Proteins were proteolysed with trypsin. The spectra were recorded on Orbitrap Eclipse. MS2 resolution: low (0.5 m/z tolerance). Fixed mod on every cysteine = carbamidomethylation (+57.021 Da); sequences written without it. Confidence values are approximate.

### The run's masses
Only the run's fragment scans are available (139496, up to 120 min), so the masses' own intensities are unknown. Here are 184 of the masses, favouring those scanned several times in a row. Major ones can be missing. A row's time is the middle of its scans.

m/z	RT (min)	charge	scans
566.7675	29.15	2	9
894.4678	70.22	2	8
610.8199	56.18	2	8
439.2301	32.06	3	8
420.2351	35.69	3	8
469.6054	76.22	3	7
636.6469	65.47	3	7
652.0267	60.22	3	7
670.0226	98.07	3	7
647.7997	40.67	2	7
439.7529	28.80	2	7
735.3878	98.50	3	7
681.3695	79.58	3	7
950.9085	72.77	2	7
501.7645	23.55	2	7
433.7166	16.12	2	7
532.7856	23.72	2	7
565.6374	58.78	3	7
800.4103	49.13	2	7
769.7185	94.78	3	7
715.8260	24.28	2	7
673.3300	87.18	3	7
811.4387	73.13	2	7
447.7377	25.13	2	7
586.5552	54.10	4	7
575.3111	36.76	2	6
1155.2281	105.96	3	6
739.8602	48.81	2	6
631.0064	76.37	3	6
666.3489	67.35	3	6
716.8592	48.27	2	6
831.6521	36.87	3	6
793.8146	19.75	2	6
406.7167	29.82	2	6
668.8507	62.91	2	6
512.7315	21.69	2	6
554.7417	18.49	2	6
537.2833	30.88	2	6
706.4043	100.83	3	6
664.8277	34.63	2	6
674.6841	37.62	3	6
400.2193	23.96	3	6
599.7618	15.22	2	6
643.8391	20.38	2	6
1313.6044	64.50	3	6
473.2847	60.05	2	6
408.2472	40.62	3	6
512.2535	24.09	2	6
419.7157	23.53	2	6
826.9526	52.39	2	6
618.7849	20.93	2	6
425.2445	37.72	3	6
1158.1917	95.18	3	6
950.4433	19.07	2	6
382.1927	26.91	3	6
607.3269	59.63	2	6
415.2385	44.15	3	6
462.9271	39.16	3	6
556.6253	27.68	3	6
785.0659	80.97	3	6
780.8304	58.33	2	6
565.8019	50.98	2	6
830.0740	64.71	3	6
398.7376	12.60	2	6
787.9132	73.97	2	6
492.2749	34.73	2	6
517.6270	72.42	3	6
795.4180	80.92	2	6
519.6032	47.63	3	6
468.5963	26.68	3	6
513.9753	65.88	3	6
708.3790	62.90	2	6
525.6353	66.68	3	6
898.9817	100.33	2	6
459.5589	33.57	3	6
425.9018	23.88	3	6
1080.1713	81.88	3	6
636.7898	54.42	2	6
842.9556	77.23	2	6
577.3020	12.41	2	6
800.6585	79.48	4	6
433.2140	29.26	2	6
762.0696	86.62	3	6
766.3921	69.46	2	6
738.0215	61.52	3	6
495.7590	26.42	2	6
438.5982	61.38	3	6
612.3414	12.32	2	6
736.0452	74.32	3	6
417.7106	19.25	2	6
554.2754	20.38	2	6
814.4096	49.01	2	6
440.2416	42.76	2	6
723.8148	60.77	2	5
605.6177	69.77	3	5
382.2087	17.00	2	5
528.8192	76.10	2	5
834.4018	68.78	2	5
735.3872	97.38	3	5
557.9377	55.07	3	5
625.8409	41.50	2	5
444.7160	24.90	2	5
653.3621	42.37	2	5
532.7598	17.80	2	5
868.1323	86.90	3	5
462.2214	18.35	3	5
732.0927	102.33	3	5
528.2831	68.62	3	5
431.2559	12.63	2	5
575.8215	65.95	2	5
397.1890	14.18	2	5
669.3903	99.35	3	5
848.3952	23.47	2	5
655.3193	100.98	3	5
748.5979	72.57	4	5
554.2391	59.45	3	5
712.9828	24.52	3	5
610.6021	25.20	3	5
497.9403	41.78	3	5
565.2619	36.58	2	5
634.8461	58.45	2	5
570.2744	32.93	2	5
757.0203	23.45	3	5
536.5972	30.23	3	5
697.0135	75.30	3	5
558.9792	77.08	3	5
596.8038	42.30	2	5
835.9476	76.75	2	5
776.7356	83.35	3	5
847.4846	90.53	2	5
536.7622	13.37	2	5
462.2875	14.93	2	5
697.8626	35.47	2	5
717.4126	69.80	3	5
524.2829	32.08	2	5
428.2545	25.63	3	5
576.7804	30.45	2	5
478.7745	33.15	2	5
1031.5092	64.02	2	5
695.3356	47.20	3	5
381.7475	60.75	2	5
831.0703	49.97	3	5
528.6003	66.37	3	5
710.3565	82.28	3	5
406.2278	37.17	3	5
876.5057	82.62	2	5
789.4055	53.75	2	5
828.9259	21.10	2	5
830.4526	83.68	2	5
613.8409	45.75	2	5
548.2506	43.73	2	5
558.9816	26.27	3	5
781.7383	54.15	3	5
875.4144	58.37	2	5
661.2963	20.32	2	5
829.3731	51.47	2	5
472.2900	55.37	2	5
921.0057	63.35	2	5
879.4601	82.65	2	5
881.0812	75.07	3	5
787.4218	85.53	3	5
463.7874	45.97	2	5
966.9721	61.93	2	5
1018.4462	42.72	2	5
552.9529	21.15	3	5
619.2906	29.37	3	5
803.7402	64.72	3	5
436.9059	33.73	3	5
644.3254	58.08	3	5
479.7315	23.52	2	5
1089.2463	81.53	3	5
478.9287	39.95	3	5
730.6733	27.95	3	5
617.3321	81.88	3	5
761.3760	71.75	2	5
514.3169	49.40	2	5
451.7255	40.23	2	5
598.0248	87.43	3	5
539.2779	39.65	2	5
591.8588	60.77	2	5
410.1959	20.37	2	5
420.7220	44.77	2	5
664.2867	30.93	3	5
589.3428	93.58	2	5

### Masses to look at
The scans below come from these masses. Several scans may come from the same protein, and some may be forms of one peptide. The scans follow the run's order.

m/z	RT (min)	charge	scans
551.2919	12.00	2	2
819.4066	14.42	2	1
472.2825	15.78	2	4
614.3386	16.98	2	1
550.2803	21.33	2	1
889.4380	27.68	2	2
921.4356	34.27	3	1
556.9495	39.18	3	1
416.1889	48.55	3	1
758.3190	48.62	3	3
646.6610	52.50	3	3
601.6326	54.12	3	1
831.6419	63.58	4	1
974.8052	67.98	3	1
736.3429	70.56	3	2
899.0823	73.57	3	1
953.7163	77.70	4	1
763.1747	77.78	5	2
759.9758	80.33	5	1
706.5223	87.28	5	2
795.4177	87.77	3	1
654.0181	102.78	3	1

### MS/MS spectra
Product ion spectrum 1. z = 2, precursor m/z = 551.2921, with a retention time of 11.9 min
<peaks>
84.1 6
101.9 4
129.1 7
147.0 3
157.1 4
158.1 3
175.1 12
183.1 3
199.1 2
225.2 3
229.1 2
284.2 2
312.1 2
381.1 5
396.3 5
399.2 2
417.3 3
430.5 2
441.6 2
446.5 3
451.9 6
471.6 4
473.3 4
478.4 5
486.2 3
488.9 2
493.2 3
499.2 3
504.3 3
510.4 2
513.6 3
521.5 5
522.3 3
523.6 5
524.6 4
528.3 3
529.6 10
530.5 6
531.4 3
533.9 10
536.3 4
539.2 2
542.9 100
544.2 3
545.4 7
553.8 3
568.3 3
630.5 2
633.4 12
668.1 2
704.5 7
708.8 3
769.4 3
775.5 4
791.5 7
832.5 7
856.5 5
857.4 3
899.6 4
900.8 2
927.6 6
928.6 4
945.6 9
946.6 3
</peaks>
Identified fragments:
| m/z | ion |
|---|---|
| 129.1 | a1 |
| 175.1 | y1 |
| 396.3 | a4 |
| 568.3 | b6 |
| 769.4 | b9 |
| 775.5 | y9 |
| 832.5 | y10 |
| 856.5 | b10 |
| 857.4 | b10 isotope |
| 945.6 | y11 |
| 946.6 | y11 isotope |
Potential peptides:
#1 RLGPGSSGGSAR, almost certain, 99%

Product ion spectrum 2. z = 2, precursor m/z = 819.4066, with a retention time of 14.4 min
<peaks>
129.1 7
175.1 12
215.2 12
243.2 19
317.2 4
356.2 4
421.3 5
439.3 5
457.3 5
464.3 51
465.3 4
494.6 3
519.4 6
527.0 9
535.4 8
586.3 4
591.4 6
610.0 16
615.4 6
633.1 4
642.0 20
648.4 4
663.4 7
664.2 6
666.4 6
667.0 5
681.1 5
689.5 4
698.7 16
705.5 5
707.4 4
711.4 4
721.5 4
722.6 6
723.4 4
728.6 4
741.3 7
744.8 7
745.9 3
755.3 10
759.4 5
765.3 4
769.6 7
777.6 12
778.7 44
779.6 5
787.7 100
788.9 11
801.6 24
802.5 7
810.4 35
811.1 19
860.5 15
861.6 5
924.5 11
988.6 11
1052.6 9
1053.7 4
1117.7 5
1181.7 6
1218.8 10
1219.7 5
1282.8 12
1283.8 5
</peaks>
Identified fragments:
| m/z | ion |
|---|---|
| 175.1 | y1 |
| 215.2 | a2 |
| 243.2 | b2 |
| 356.2 | b3 |
| 439.3 | b4-H2O |
| 457.3 | b4 |
| 519.4 | y4 |
| 527.0 | y8^2 |
| 586.3 | b5 |
| 591.4 | y9^2 |
| 642.0 | y10^2 |
| 648.4 | y5 |
| 698.7 | y11^2 |
| 755.3 | y12^2 |
| 759.4 | y6-H2O |
| 777.6 | y6 |
| 810.4 | prec-H2O^2 |
| 924.5 | y7 |
| 1052.6 | y8 |
| 1053.7 | y8 isotope |
| 1181.7 | y9 |
| 1282.8 | y10 |
| 1283.8 | y10 isotope |
Potential peptides:
#1 ELITEKM(+15.99)EETKDR, almost certain, 99%

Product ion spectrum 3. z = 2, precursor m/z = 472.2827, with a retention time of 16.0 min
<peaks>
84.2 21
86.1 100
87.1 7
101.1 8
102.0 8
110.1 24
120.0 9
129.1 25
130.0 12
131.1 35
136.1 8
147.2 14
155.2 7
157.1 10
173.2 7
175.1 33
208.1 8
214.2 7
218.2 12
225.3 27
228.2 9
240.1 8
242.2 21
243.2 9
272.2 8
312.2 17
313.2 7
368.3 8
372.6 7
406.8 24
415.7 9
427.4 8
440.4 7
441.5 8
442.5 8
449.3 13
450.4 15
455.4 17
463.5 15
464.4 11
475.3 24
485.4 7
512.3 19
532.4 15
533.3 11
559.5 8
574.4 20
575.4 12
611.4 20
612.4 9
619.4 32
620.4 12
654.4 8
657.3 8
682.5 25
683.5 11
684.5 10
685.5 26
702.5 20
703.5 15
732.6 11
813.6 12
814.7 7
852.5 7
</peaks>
Identified fragments:
| m/z | ion |
|---|---|
| 147.2 | y1 |
| 214.2 | a2 |
| 218.2 | y2 |
| 225.3 | b2-NH3 |
| 242.2 | b2 |
| 463.5 | prec-H2O^2 |
| 475.3 | y5 |
| 574.4 | y6 |
| 685.5 | y7-NH3 |
| 702.5 | y7 |
Potential peptides:
#1 LQQVGTVAK, highly likely, 95%

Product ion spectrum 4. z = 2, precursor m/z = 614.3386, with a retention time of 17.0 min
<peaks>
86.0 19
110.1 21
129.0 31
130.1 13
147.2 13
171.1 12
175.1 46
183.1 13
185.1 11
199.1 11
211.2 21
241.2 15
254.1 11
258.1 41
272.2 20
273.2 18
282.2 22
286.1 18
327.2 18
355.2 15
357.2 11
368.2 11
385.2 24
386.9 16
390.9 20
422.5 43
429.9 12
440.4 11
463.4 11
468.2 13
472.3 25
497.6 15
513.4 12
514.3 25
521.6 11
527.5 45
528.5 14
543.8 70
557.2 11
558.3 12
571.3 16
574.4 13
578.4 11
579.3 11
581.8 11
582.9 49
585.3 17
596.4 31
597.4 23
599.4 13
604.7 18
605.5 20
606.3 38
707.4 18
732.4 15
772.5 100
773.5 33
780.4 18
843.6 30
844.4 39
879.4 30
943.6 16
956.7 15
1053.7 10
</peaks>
Identified fragments:
| m/z | ion |
|---|---|
| 86.0 | immonium L/I |
| 147.2 | a2 |
| 175.1 | b2 or y1 |
| 254.1 | b3-H2O |
| 272.2 | b3 |
| 357.2 | a4 |
| 385.2 | b4 |
| 386.9 | y7^2 |
| 422.5 | y8^2 |
| 472.3 | y4-NH3 |
| 527.5 | y10^2 or b11^2 |
| 558.3 | y5-H2O |
| 605.5 | prec-H2O^2 |
| 606.3 | prec-NH3^2 |
| 772.5 | y7 |
| 773.5 | y7 isotope |
| 843.6 | y8 |
| 956.7 | y9 |
| 1053.7 | y10 |
Potential peptides:
#1 SSPLAPVSGEKR, almost certain, 99%

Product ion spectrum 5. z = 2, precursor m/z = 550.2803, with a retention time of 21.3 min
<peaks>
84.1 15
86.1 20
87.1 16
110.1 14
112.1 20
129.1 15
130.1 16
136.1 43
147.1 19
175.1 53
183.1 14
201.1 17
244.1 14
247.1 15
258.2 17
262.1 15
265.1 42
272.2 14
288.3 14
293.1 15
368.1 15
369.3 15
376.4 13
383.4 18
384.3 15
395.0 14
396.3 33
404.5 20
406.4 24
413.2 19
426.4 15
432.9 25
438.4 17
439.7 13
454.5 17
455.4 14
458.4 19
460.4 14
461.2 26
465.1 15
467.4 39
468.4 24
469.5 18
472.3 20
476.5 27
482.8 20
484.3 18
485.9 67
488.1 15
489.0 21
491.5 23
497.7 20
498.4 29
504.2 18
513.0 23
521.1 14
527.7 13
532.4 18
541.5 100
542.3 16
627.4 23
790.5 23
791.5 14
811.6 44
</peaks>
Identified fragments:
| m/z | ion |
|---|---|
| 86.1 | immonium L/I |
| 136.1 | immonium Y |
| 175.1 | y1 |
| 265.1 | a2 |
| 288.3 | y2 |
| 293.1 | b2 |
| 485.9 | y7^2 |
| 541.5 | prec-H2O^2 |
Potential peptides:
#1 EYYERALR, about even, 60%

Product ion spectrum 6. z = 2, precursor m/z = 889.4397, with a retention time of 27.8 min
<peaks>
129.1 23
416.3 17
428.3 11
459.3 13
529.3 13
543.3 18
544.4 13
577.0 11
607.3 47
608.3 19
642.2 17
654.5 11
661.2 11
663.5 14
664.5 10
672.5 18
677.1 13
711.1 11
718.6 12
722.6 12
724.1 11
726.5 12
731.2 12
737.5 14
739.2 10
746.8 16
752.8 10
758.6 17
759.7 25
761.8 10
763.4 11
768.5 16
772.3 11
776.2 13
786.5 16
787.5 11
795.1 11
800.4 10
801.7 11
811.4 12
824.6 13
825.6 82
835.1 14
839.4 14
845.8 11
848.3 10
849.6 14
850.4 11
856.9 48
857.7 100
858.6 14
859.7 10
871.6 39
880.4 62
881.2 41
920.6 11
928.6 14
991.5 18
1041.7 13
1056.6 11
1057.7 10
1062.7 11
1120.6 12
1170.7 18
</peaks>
Identified fragments:
| m/z | ion |
|---|---|
| 129.1 | y1-H2O |
| 416.3 | b4 |
| 529.3 | b5 |
| 607.3 | y5 |
| 608.3 | y5 isotope |
| 768.5 | b7-H2O |
| 786.5 | b7 |
| 849.6 | y7 |
| 857.7 | b8 |
| 858.6 | b8 isotope |
| 880.4 | prec-H2O^2 |
| 920.6 | y8 |
| 928.6 | b9 |
| 991.5 | y9 |
| 1041.7 | b10 |
| 1120.6 | y10 |
| 1170.7 | b11 |
Potential peptides:
#1 TGQELKEAALEPSM(+15.99)EK with an M+1 precursor, almost certain, 99%

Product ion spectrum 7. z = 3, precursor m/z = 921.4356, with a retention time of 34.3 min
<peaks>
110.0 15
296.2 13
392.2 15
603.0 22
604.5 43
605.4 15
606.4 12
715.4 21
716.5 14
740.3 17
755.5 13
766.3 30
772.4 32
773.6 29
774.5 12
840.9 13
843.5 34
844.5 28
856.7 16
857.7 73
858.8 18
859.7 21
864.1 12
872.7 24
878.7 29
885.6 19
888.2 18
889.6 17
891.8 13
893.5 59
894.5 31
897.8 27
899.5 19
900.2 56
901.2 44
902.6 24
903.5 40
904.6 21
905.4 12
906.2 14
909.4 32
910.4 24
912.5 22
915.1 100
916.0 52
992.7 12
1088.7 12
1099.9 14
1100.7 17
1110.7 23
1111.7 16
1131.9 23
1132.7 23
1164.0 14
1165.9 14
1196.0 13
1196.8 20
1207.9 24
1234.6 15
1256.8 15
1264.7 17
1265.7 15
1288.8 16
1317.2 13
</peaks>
Identified fragments:
| m/z | ion |
|---|---|
| 110.0 | immonium H |
| 296.2 | b3 |
| 715.4 | y6 |
| 857.7 | b16^2 or b23-H2O^3 |
| 902.6 | y23^3 |
| 1165.9 | y20^2 |
| 1207.9 | b21^2 |
| 1234.6 | y21^2 |
| 1264.7 | y10 |
| 1265.7 | y10 isotope |
Potential peptides:
#1 GTHHGLLANPHSIYSEM(+15.99)WHTQSSR, highly likely, 90%

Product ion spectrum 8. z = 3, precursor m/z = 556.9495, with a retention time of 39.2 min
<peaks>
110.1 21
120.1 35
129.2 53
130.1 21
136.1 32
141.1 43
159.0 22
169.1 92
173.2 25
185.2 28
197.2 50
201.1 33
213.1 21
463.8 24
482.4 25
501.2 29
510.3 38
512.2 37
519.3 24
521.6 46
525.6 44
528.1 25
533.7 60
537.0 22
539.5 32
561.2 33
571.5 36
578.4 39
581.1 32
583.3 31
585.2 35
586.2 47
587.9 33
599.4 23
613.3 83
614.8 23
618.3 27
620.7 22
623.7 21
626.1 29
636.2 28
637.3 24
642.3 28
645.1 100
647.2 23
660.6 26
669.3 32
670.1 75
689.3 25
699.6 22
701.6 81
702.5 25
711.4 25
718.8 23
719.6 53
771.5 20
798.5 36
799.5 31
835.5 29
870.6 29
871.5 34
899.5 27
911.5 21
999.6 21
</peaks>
Identified fragments:
| m/z | ion |
|---|---|
| 120.1 | immonium F |
| 129.2 | y1-H2O |
| 141.1 | a2 |
| 169.1 | b2 |
| 501.2 | y12^3 |
| 510.3 | y4 |
| 533.7 | y13^3 |
| 571.5 | y9^2 |
| 642.3 | b6 |
| 645.1 | b11^2 or y10^2 |
| 701.6 | y11^2 |
| 899.5 | b8 or y7 |
Potential peptides:
#1 APVLFNKEM(+15.99)IESM(+15.99)K, almost certain, 99%

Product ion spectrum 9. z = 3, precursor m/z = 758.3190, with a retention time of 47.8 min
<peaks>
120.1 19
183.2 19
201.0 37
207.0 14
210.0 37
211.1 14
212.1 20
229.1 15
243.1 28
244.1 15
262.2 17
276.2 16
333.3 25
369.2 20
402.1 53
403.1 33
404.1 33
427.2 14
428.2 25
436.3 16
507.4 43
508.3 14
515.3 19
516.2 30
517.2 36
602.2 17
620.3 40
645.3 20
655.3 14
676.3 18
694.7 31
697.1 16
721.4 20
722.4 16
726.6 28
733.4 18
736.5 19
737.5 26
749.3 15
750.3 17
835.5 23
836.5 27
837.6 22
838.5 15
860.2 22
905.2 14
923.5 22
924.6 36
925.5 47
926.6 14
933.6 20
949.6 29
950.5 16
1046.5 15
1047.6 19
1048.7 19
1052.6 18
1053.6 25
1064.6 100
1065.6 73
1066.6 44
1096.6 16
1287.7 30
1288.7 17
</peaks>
Identified fragments:
| m/z | ion |
|---|---|
| 276.2 | y2 |
| 436.3 | y3 |
| 507.4 | y4 |
| 508.3 | y4 isotope |
| 620.3 | y5 |
| 721.4 | y6 |
| 949.6 | y9 |
| 950.5 | y9 isotope |
| 1047.6 | y10-NH3 |
| 1064.6 | y10 |
| 1065.6 | y10 isotope |
| 1096.6 | b10 |
Potential peptides:
#1 EGICGSCAM(+15.99)NIN(+0.98)GGNTLACTR, more likely than not, 70%
#2 EGICGSCAM(+15.99)NINGGN(+0.98)TLACTR, less likely, 25%

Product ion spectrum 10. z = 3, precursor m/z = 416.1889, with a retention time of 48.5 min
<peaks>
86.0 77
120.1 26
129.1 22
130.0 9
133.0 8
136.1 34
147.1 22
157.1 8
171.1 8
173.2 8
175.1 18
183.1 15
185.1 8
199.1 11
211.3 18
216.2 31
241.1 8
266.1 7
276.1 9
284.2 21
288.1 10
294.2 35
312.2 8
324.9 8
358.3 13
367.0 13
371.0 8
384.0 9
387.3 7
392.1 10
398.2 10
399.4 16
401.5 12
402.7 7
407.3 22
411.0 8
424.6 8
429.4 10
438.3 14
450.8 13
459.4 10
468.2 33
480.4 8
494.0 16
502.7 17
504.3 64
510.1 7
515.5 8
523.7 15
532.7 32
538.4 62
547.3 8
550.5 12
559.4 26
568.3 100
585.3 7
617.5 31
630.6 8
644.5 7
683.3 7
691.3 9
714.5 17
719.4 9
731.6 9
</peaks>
Identified fragments:
| m/z | ion |
|---|---|
| 175.1 | y1 |
| 199.1 | b2-NH3 |
| 216.2 | b2 |
| 294.2 | y2-H2O |
| 312.2 | y2 |
| 358.3 | y5^2 or b8^3 |
| 438.3 | y6^2 |
| 459.4 | b7-H2O^2 |
| 468.2 | b7^2 |
| 568.3 | y4 |
Potential peptides:
#1 QSRCM(+15.99)QQHR, more likely than not, 70%

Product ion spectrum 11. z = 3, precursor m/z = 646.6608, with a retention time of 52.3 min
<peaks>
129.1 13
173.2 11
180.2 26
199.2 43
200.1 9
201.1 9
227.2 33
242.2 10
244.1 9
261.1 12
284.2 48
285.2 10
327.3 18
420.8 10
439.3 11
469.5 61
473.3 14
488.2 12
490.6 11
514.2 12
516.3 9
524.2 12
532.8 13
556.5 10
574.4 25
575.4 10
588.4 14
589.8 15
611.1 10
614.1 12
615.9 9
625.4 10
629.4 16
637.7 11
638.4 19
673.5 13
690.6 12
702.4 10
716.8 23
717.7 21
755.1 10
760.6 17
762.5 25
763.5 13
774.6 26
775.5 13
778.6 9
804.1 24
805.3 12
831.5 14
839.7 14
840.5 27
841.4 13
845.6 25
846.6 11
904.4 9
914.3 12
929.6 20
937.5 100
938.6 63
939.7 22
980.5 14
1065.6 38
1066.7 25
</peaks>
Identified fragments:
| m/z | ion |
|---|---|
| 129.1 | y1-H2O |
| 261.1 | b2 |
| 469.5 | y4-H2O |
| 488.2 | b5-H2O |
| 574.4 | y5 |
| 575.4 | y5 isotope |
| 611.1 | y11^2 |
| 673.5 | y6 |
| 760.6 | y14^2 |
| 774.6 | y7 |
| 775.5 | y7 isotope |
| 804.1 | y15^2 |
| 839.7 | y16^2 |
| 845.6 | y8 |
| 846.6 | y8 isotope |
| 980.5 | b9 |
Potential peptides:
#1 IM(+15.99)ASSPDM(+15.99)DLATVSALRK, almost certain, 99%

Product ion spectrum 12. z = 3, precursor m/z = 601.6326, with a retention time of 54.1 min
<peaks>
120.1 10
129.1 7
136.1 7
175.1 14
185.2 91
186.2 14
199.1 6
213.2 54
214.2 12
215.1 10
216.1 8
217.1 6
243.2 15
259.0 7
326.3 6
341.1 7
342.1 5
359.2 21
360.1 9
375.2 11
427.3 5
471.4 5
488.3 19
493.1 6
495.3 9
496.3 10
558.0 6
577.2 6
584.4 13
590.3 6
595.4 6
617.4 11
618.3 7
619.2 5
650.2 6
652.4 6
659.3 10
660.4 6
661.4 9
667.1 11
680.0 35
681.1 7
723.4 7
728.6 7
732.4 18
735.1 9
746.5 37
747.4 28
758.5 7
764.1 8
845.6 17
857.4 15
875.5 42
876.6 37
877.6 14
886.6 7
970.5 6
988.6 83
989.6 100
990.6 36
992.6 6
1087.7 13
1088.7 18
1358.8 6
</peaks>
Identified fragments:
| m/z | ion |
|---|---|
| 120.1 | immonium F |
| 136.1 | immonium Y |
| 175.1 | y1 |
| 199.1 | b2-NH3 |
| 341.1 | y3-H2O |
| 359.2 | y3 |
| 427.3 | b4-H2O |
| 496.3 | y4 |
| 558.0 | y9^2 |
| 659.3 | y5 |
| 661.4 | a6 |
| 680.0 | y11^2 |
| 735.1 | y12-H2O^2 |
| 758.5 | y6 |
| 886.6 | y7 |
| 1358.8 | y11 |
Potential peptides:
#1 TNTQPFDLQVYHPSR, highly likely, 90%

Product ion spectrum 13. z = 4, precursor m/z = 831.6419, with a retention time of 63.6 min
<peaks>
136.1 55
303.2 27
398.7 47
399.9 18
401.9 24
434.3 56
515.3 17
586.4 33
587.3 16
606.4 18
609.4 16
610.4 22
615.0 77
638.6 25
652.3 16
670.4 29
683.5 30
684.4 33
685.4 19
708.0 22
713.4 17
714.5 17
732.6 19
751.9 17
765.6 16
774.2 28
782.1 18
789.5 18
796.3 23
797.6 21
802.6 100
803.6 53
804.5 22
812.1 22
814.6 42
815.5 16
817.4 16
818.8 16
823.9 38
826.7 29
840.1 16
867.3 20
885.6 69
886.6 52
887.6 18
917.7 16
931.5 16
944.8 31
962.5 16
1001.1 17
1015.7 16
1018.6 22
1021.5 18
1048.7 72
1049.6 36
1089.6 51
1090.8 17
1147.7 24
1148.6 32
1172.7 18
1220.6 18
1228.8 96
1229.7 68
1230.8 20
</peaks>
Identified fragments:
| m/z | ion |
|---|---|
| 136.1 | immonium Y |
| 303.2 | y2 |
| 401.9 | y6^2 |
| 615.0 | y10^2 |
| 708.0 | y12^2 |
| 713.4 | b6 |
| 802.6 | y6 |
| 803.6 | y6 isotope |
| 814.6 | b7 |
| 815.5 | b7 isotope |
| 823.9 | y14^2 |
| 840.1 | b14^2 |
| 885.6 | b8 |
| 917.7 | y7 |
| 944.8 | y16^2 |
| 1018.6 | y8 |
| 1048.7 | b9 or b18^2 |
| 1147.7 | b10 |
| 1228.8 | y10 |
| 1229.7 | y10 isotope |
Potential peptides:
#1 RLEDQATAYVCENQACSVPITDPCELRK, almost certain, 99%

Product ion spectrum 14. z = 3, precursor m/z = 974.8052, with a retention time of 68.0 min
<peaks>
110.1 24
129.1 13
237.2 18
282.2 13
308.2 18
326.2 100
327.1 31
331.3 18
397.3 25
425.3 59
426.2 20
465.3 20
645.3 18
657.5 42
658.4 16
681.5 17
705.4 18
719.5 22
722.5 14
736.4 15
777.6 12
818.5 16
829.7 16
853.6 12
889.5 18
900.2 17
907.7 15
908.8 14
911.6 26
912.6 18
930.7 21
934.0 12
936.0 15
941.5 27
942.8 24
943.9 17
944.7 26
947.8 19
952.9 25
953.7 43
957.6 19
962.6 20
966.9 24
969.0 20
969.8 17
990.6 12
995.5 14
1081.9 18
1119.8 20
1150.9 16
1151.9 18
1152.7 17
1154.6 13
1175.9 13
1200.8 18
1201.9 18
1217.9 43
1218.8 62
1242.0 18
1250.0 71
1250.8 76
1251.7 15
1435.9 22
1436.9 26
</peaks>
Identified fragments:
| m/z | ion |
|---|---|
| 110.1 | immonium H |
| 129.1 | y1-H2O |
| 308.2 | b3-H2O |
| 326.2 | b3 |
| 397.3 | a4 |
| 425.3 | b4 |
| 426.2 | b4 isotope |
| 465.3 | y4 |
| 681.5 | y12^2 |
| 777.6 | y7 |
| 969.0 | prec-H2O^3 |
| 1119.8 | y10 |
| 1151.9 | y20^2 |
| 1250.0 | y22^2 |
Potential peptides:
#1 STHVPVGEDQVQHM(+15.99)ELVQDLAQGFNK, highly likely, 90%

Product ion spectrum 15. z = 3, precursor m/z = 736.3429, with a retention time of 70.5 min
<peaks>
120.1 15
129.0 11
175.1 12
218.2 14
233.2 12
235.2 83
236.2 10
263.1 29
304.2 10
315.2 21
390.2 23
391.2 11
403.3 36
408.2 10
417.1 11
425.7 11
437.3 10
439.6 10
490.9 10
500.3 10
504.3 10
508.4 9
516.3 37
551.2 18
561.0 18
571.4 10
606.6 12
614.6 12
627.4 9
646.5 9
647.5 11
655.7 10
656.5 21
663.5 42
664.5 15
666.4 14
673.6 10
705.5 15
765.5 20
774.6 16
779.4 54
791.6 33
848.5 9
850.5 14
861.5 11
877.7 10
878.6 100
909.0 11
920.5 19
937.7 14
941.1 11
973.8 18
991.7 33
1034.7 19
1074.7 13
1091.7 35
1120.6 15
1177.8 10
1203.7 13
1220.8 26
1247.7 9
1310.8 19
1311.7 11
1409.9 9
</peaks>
Identified fragments:
| m/z | ion |
|---|---|
| 120.1 | immonium F |
| 218.2 | y2 |
| 235.2 | a2 |
| 263.1 | b2 |
| 315.2 | y3 |
| 500.3 | y5 |
| 647.5 | y6 |
| 705.5 | y13^2 |
| 848.5 | y8-NH3 |
| 909.0 | y16^2 |
| 937.7 | y17^2 |
| 1310.8 | y12 |
| 1311.7 | y12 isotope |
Potential peptides:
#1 DFAGPYFVSEDNM(+15.99)AFGKPAK, highly likely, 90%

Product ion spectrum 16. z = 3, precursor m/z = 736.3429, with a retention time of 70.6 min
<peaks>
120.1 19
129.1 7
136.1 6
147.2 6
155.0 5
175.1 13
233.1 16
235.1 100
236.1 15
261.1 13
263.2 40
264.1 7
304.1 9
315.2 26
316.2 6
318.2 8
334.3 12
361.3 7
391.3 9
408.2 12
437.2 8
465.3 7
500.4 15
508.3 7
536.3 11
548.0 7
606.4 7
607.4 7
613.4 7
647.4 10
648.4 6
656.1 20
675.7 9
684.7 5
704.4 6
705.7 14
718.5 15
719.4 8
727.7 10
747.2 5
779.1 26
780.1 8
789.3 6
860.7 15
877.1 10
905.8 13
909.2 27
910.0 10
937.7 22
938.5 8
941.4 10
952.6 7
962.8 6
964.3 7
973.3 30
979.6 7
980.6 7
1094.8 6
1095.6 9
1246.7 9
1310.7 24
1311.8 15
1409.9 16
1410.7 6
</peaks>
The same precursor as scan 15 and at about the same time. The peaks in common include that scan's b2, y3, y5, y6, y12, y13^2, y16^2 and y17^2.
Identified fragments:
| m/z | ion |
|---|---|
| 120.1 | immonium F |
| 129.1 | y1-H2O |
| 136.1 | immonium Y |
| 147.2 | y1 |
| 235.1 | a2 |
| 263.2 | b2 |
| 315.2 | y3 |
| 334.3 | b3 |
| 391.3 | b4 |
| 500.4 | y5 |
| 548.0 | y10^2 |
| 647.4 | y6 |
| 656.1 | y12^2 |
| 705.7 | y13^2 |
| 718.5 | y7 |
| 719.4 | y7 isotope |
| 779.1 | y14^2 |
| 860.7 | y15^2 |
| 909.2 | y16^2 |
| 937.7 | y17^2 |
| 973.3 | y18^2 |
| 979.6 | y9 |
| 1095.6 | b10-H2O |
| 1310.7 | y12 |
| 1311.8 | y12 isotope |
| 1409.9 | y13 |
| 1410.7 | y13 isotope |
Potential peptides:
#1 DFAGPYFVSEDNM(+15.99)AFGKPAK, almost certain, 99%

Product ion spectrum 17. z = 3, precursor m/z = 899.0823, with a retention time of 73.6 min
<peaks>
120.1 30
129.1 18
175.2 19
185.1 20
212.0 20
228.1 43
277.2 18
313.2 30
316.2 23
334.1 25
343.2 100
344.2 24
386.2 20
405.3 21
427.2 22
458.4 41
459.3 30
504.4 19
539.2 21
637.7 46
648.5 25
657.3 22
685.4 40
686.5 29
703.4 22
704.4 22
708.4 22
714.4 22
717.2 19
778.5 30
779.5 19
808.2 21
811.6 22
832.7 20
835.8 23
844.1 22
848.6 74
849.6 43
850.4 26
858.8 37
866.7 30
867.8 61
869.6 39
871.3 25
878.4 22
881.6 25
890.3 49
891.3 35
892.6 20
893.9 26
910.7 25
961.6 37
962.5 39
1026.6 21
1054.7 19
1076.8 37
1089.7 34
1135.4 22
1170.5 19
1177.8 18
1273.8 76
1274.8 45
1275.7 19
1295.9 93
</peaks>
Identified fragments:
| m/z | ion |
|---|---|
| 120.1 | immonium F |
| 129.1 | b2 |
| 175.2 | y1 |
| 228.1 | b3 |
| 343.2 | y3 |
| 458.4 | y4 |
| 504.4 | b5 |
| 637.7 | y11^2 |
| 685.4 | y6 |
| 778.5 | b8 |
| 779.5 | b8 isotope |
| 835.8 | y15^2 |
| 848.6 | y7 |
| 849.6 | y7 isotope |
| 867.8 | b17^2 |
| 961.6 | y8 |
| 1026.6 | b10 |
| 1089.7 | y9 |
| 1273.8 | y11 |
| 1274.8 | y11 isotope |
Potential peptides:
#1 GAVFEGCGM(+15.99)TPNANPSQIYNIDPAR, almost certain, 99%

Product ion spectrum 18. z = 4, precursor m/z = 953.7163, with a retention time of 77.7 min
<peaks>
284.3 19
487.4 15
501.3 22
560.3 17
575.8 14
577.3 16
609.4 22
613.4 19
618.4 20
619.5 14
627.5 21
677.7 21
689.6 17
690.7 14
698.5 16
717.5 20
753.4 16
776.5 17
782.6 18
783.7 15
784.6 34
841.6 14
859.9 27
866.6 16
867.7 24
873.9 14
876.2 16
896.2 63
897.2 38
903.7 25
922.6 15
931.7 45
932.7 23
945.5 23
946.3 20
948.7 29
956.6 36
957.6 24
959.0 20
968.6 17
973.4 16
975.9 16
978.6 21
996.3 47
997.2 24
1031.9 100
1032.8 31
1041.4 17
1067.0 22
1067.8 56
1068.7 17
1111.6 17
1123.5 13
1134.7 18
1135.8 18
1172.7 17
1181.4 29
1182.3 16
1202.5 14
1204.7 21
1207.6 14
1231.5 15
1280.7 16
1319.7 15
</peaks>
Identified fragments:
| m/z | ion |
|---|---|
| 284.3 | y2 |
| 501.3 | b4-H2O |
| 560.3 | y4 |
| 627.5 | b11^2 |
| 753.4 | b6 |
| 841.6 | y7-H2O |
| 876.2 | b16^2 |
| 896.2 | y16^2 |
| 931.7 | y17^2 |
| 956.6 | y8 |
| 957.6 | y8 isotope |
| 996.3 | y18^2 |
| 1031.9 | y19^2 |
| 1181.4 | y22^2 |
| 1280.7 | y24^2 |
Potential peptides:
#1 EM(+15.99)IESM(+15.99)KEGSVVVDLAAEAGGNFETTKPGELYIHK, almost certain, 99%

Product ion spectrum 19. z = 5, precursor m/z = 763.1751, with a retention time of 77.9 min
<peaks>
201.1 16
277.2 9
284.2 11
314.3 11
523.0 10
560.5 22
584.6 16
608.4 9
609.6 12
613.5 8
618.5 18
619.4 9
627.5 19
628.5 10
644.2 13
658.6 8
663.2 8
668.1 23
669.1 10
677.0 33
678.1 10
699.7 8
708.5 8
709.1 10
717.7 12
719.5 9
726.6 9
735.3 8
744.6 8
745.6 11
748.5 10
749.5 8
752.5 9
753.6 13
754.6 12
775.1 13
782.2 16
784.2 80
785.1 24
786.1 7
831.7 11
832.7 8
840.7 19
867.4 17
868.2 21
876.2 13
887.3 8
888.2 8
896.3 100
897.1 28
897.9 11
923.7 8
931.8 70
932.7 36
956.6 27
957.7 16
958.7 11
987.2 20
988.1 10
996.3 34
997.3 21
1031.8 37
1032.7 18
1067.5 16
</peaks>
Same neutral mass as scan 18, in a different charge state and at about the same time. The peaks in common include scan 18's b16^2, y2, y4, y8, y16^2, y17^2, y18^2 and y19^2.
Identified fragments:
| m/z | ion |
|---|---|
| 277.2 | b2 |
| 284.2 | y2 |
| 560.5 | y4 |
| 627.5 | b11^2 |
| 658.6 | y18-H2O^3 |
| 677.0 | b12^2 |
| 708.5 | y12^2 |
| 726.6 | b13^2 |
| 735.3 | b6-H2O |
| 784.2 | b14^2 |
| 840.7 | b15^2 |
| 876.2 | b16^2 |
| 896.3 | y16^2 |
| 931.8 | y17^2 |
| 956.6 | y8 |
| 957.7 | y8 isotope |
| 996.3 | y18^2 |
| 1031.8 | y19^2 |
| 1067.5 | b9 or y20^2 |
Potential peptides:
#1 EM(+15.99)IESM(+15.99)KEGSVVVDLAAEAGGNFETTKPGELYIHK, almost certain, 99%

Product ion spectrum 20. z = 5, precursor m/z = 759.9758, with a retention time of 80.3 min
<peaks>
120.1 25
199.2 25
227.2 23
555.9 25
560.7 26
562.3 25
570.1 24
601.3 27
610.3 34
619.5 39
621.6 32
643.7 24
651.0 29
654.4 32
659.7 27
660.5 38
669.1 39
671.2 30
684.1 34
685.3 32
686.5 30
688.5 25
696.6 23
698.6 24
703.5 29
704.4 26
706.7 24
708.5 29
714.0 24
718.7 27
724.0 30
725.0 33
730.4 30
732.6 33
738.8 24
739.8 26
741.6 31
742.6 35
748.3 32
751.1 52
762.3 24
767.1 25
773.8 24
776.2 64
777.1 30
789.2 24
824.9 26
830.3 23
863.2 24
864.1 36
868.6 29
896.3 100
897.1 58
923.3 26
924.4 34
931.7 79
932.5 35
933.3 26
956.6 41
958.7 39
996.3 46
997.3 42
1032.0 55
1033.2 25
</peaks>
Relative to scan 18, this peptide measures about 15.99 Da lighter. The peaks in common include scan 18's y8, y17^2 and y18^2. Moved by the same mass, divided by the ion's charge: scan 18's b11^2 to 619.5.
Identified fragments:
| m/z | ion |
|---|---|
| 120.1 | immonium F |
| 199.2 | y3^2 |
| 562.3 | a5 |
| 619.5 | b11^2 |
| 621.6 | y17^3 |
| 669.1 | b12^2 |
| 708.5 | y12^2 |
| 776.2 | b14^2 |
| 931.7 | y17^2 |
| 956.6 | y8 |
| 996.3 | y18^2 |
| 1032.0 | b20^2 or y19^2 |
Potential peptides:
#1 EMIESM(+15.99)KEGSVVVDLAAEAGGNFETTKPGELYIHK, more likely than not, 65%
#2 EM(+15.99)IESMKEGSVVVDLAAEAGGNFETTKPGELYIHK, less likely, 25%

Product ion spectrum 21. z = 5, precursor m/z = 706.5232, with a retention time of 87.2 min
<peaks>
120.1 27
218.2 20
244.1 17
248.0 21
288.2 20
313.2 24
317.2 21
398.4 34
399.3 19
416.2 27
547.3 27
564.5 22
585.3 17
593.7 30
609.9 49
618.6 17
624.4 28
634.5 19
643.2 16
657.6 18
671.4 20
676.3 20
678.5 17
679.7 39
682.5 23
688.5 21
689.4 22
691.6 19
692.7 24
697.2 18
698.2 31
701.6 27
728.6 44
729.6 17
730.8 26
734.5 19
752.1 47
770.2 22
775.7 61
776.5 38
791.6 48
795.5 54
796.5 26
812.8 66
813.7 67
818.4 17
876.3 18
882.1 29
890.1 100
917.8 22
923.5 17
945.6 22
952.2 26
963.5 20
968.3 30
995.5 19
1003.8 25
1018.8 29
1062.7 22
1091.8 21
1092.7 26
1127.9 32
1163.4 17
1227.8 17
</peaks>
Identified fragments:
| m/z | ion |
|---|---|
| 120.1 | immonium F |
| 218.2 | y2 |
| 248.0 | b2 |
| 317.2 | b3-H2O |
| 416.2 | b4-H2O |
| 547.3 | b5 |
| 585.3 | y5 |
| 676.3 | b6 |
| 679.7 | y18^3 |
| 682.5 | y6 |
| 728.6 | y19^3 |
| 752.1 | y20^3 |
| 775.7 | y21^3 |
| 813.7 | y14^2 or b23^3 |
| 882.1 | y15^2 |
| 917.8 | y16^2 |
| 963.5 | b9 |
| 968.3 | y17^2 |
| 1018.8 | y18^2 |
| 1127.9 | y20^2 |
| 1163.4 | y21^2 |
Potential peptides:
#1 SCSVIEDDGLQAAFTTAHELGHVFNM(+15.99)PHDDAK, almost certain, 99%

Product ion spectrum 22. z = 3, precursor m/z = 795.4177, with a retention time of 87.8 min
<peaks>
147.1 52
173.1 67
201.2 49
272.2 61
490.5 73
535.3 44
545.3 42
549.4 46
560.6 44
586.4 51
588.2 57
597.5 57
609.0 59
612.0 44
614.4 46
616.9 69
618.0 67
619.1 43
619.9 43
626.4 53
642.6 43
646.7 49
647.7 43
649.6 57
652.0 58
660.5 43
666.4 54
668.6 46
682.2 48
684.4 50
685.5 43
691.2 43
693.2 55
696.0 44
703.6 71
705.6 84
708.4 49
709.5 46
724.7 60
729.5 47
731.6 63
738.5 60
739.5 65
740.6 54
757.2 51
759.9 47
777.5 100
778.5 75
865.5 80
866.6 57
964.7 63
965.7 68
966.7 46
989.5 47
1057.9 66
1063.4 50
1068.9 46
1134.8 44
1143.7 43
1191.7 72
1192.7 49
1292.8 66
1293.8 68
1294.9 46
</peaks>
Identified fragments:
| m/z | ion |
|---|---|
| 147.1 | y1 |
| 173.1 | b2 |
| 272.2 | b3 |
| 586.4 | y4 |
| 597.5 | b12^2 |
| 703.6 | y13^2 |
| 708.4 | b7 |
| 865.5 | y7 |
| 866.6 | y7 isotope |
| 964.7 | y8 |
| 1134.8 | y10 |
| 1191.7 | y11 |
| 1192.7 | y11 isotope |
| 1292.8 | y12 |
Potential peptides:
#1 TAVM(+15.99)M(+15.99)AASLALTGAVVAHAYYLK, almost certain, 99%

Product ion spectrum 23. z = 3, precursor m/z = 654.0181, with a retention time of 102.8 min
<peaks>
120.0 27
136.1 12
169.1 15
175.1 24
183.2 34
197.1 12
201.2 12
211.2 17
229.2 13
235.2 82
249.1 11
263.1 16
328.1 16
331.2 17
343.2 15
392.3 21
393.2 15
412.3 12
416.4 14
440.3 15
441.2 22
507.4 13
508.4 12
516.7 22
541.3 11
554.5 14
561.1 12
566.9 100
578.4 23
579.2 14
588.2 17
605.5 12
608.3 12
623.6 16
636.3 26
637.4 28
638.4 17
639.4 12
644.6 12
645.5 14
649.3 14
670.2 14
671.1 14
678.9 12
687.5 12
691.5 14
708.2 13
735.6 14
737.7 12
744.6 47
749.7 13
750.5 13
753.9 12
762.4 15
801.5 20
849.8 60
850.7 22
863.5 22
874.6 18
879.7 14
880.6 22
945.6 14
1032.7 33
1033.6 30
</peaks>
Identified fragments:
| m/z | ion |
|---|---|
| 120.0 | immonium F |
| 175.1 | y1 |
| 235.2 | a2 |
| 263.1 | b2 |
| 416.4 | y3 |
| 566.9 | y15^3 |
| 644.6 | y5 |
| 687.5 | y12^2 |
| 744.6 | y13^2 |
| 849.8 | y15^2 |
| 874.6 | y7 |
| 945.6 | y8 |
| 1032.7 | y9 |
Potential peptides:
#1 DFPLNDLLSATELDKIR, highly likely, 95%

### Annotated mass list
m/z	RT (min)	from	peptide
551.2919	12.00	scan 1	RLGPGSSGGSAR
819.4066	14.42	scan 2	ELITEKM(+15.99)EETKDR
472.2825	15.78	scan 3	LQQVGTVAK
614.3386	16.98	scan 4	SSPLAPVSGEKR
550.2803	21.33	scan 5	EYYERALR (uncertain)
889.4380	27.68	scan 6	TGQELKEAALEPSM(+15.99)EK with an M+1 precursor
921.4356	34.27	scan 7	GTHHGLLANPHSIYSEM(+15.99)WHTQSSR
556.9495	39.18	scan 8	APVLFNKEM(+15.99)IESM(+15.99)K
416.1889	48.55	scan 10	QSRCM(+15.99)QQHR (uncertain)
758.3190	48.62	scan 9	EGICGSCAM(+15.99)NIN(+0.98)GGNTLACTR (site uncertain)
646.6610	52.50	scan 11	IM(+15.99)ASSPDM(+15.99)DLATVSALRK
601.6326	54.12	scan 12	TNTQPFDLQVYHPSR
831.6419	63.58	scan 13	RLEDQATAYVCENQACSVPITDPCELRK
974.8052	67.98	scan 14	STHVPVGEDQVQHM(+15.99)ELVQDLAQGFNK
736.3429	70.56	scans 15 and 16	DFAGPYFVSEDNM(+15.99)AFGKPAK
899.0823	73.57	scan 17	GAVFEGCGM(+15.99)TPNANPSQIYNIDPAR
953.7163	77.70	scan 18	EM(+15.99)IESM(+15.99)KEGSVVVDLAAEAGGNFETTKPGELYIHK
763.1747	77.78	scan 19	EM(+15.99)IESM(+15.99)KEGSVVVDLAAEAGGNFETTKPGELYIHK
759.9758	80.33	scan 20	EMIESM(+15.99)KEGSVVVDLAAEAGGNFETTKPGELYIHK (site uncertain)
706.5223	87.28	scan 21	SCSVIEDDGLQAAFTTAHELGHVFNM(+15.99)PHDDAK
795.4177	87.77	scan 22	TAVM(+15.99)M(+15.99)AASLALTGAVVAHAYYLK
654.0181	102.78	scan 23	DFPLNDLLSATELDKIR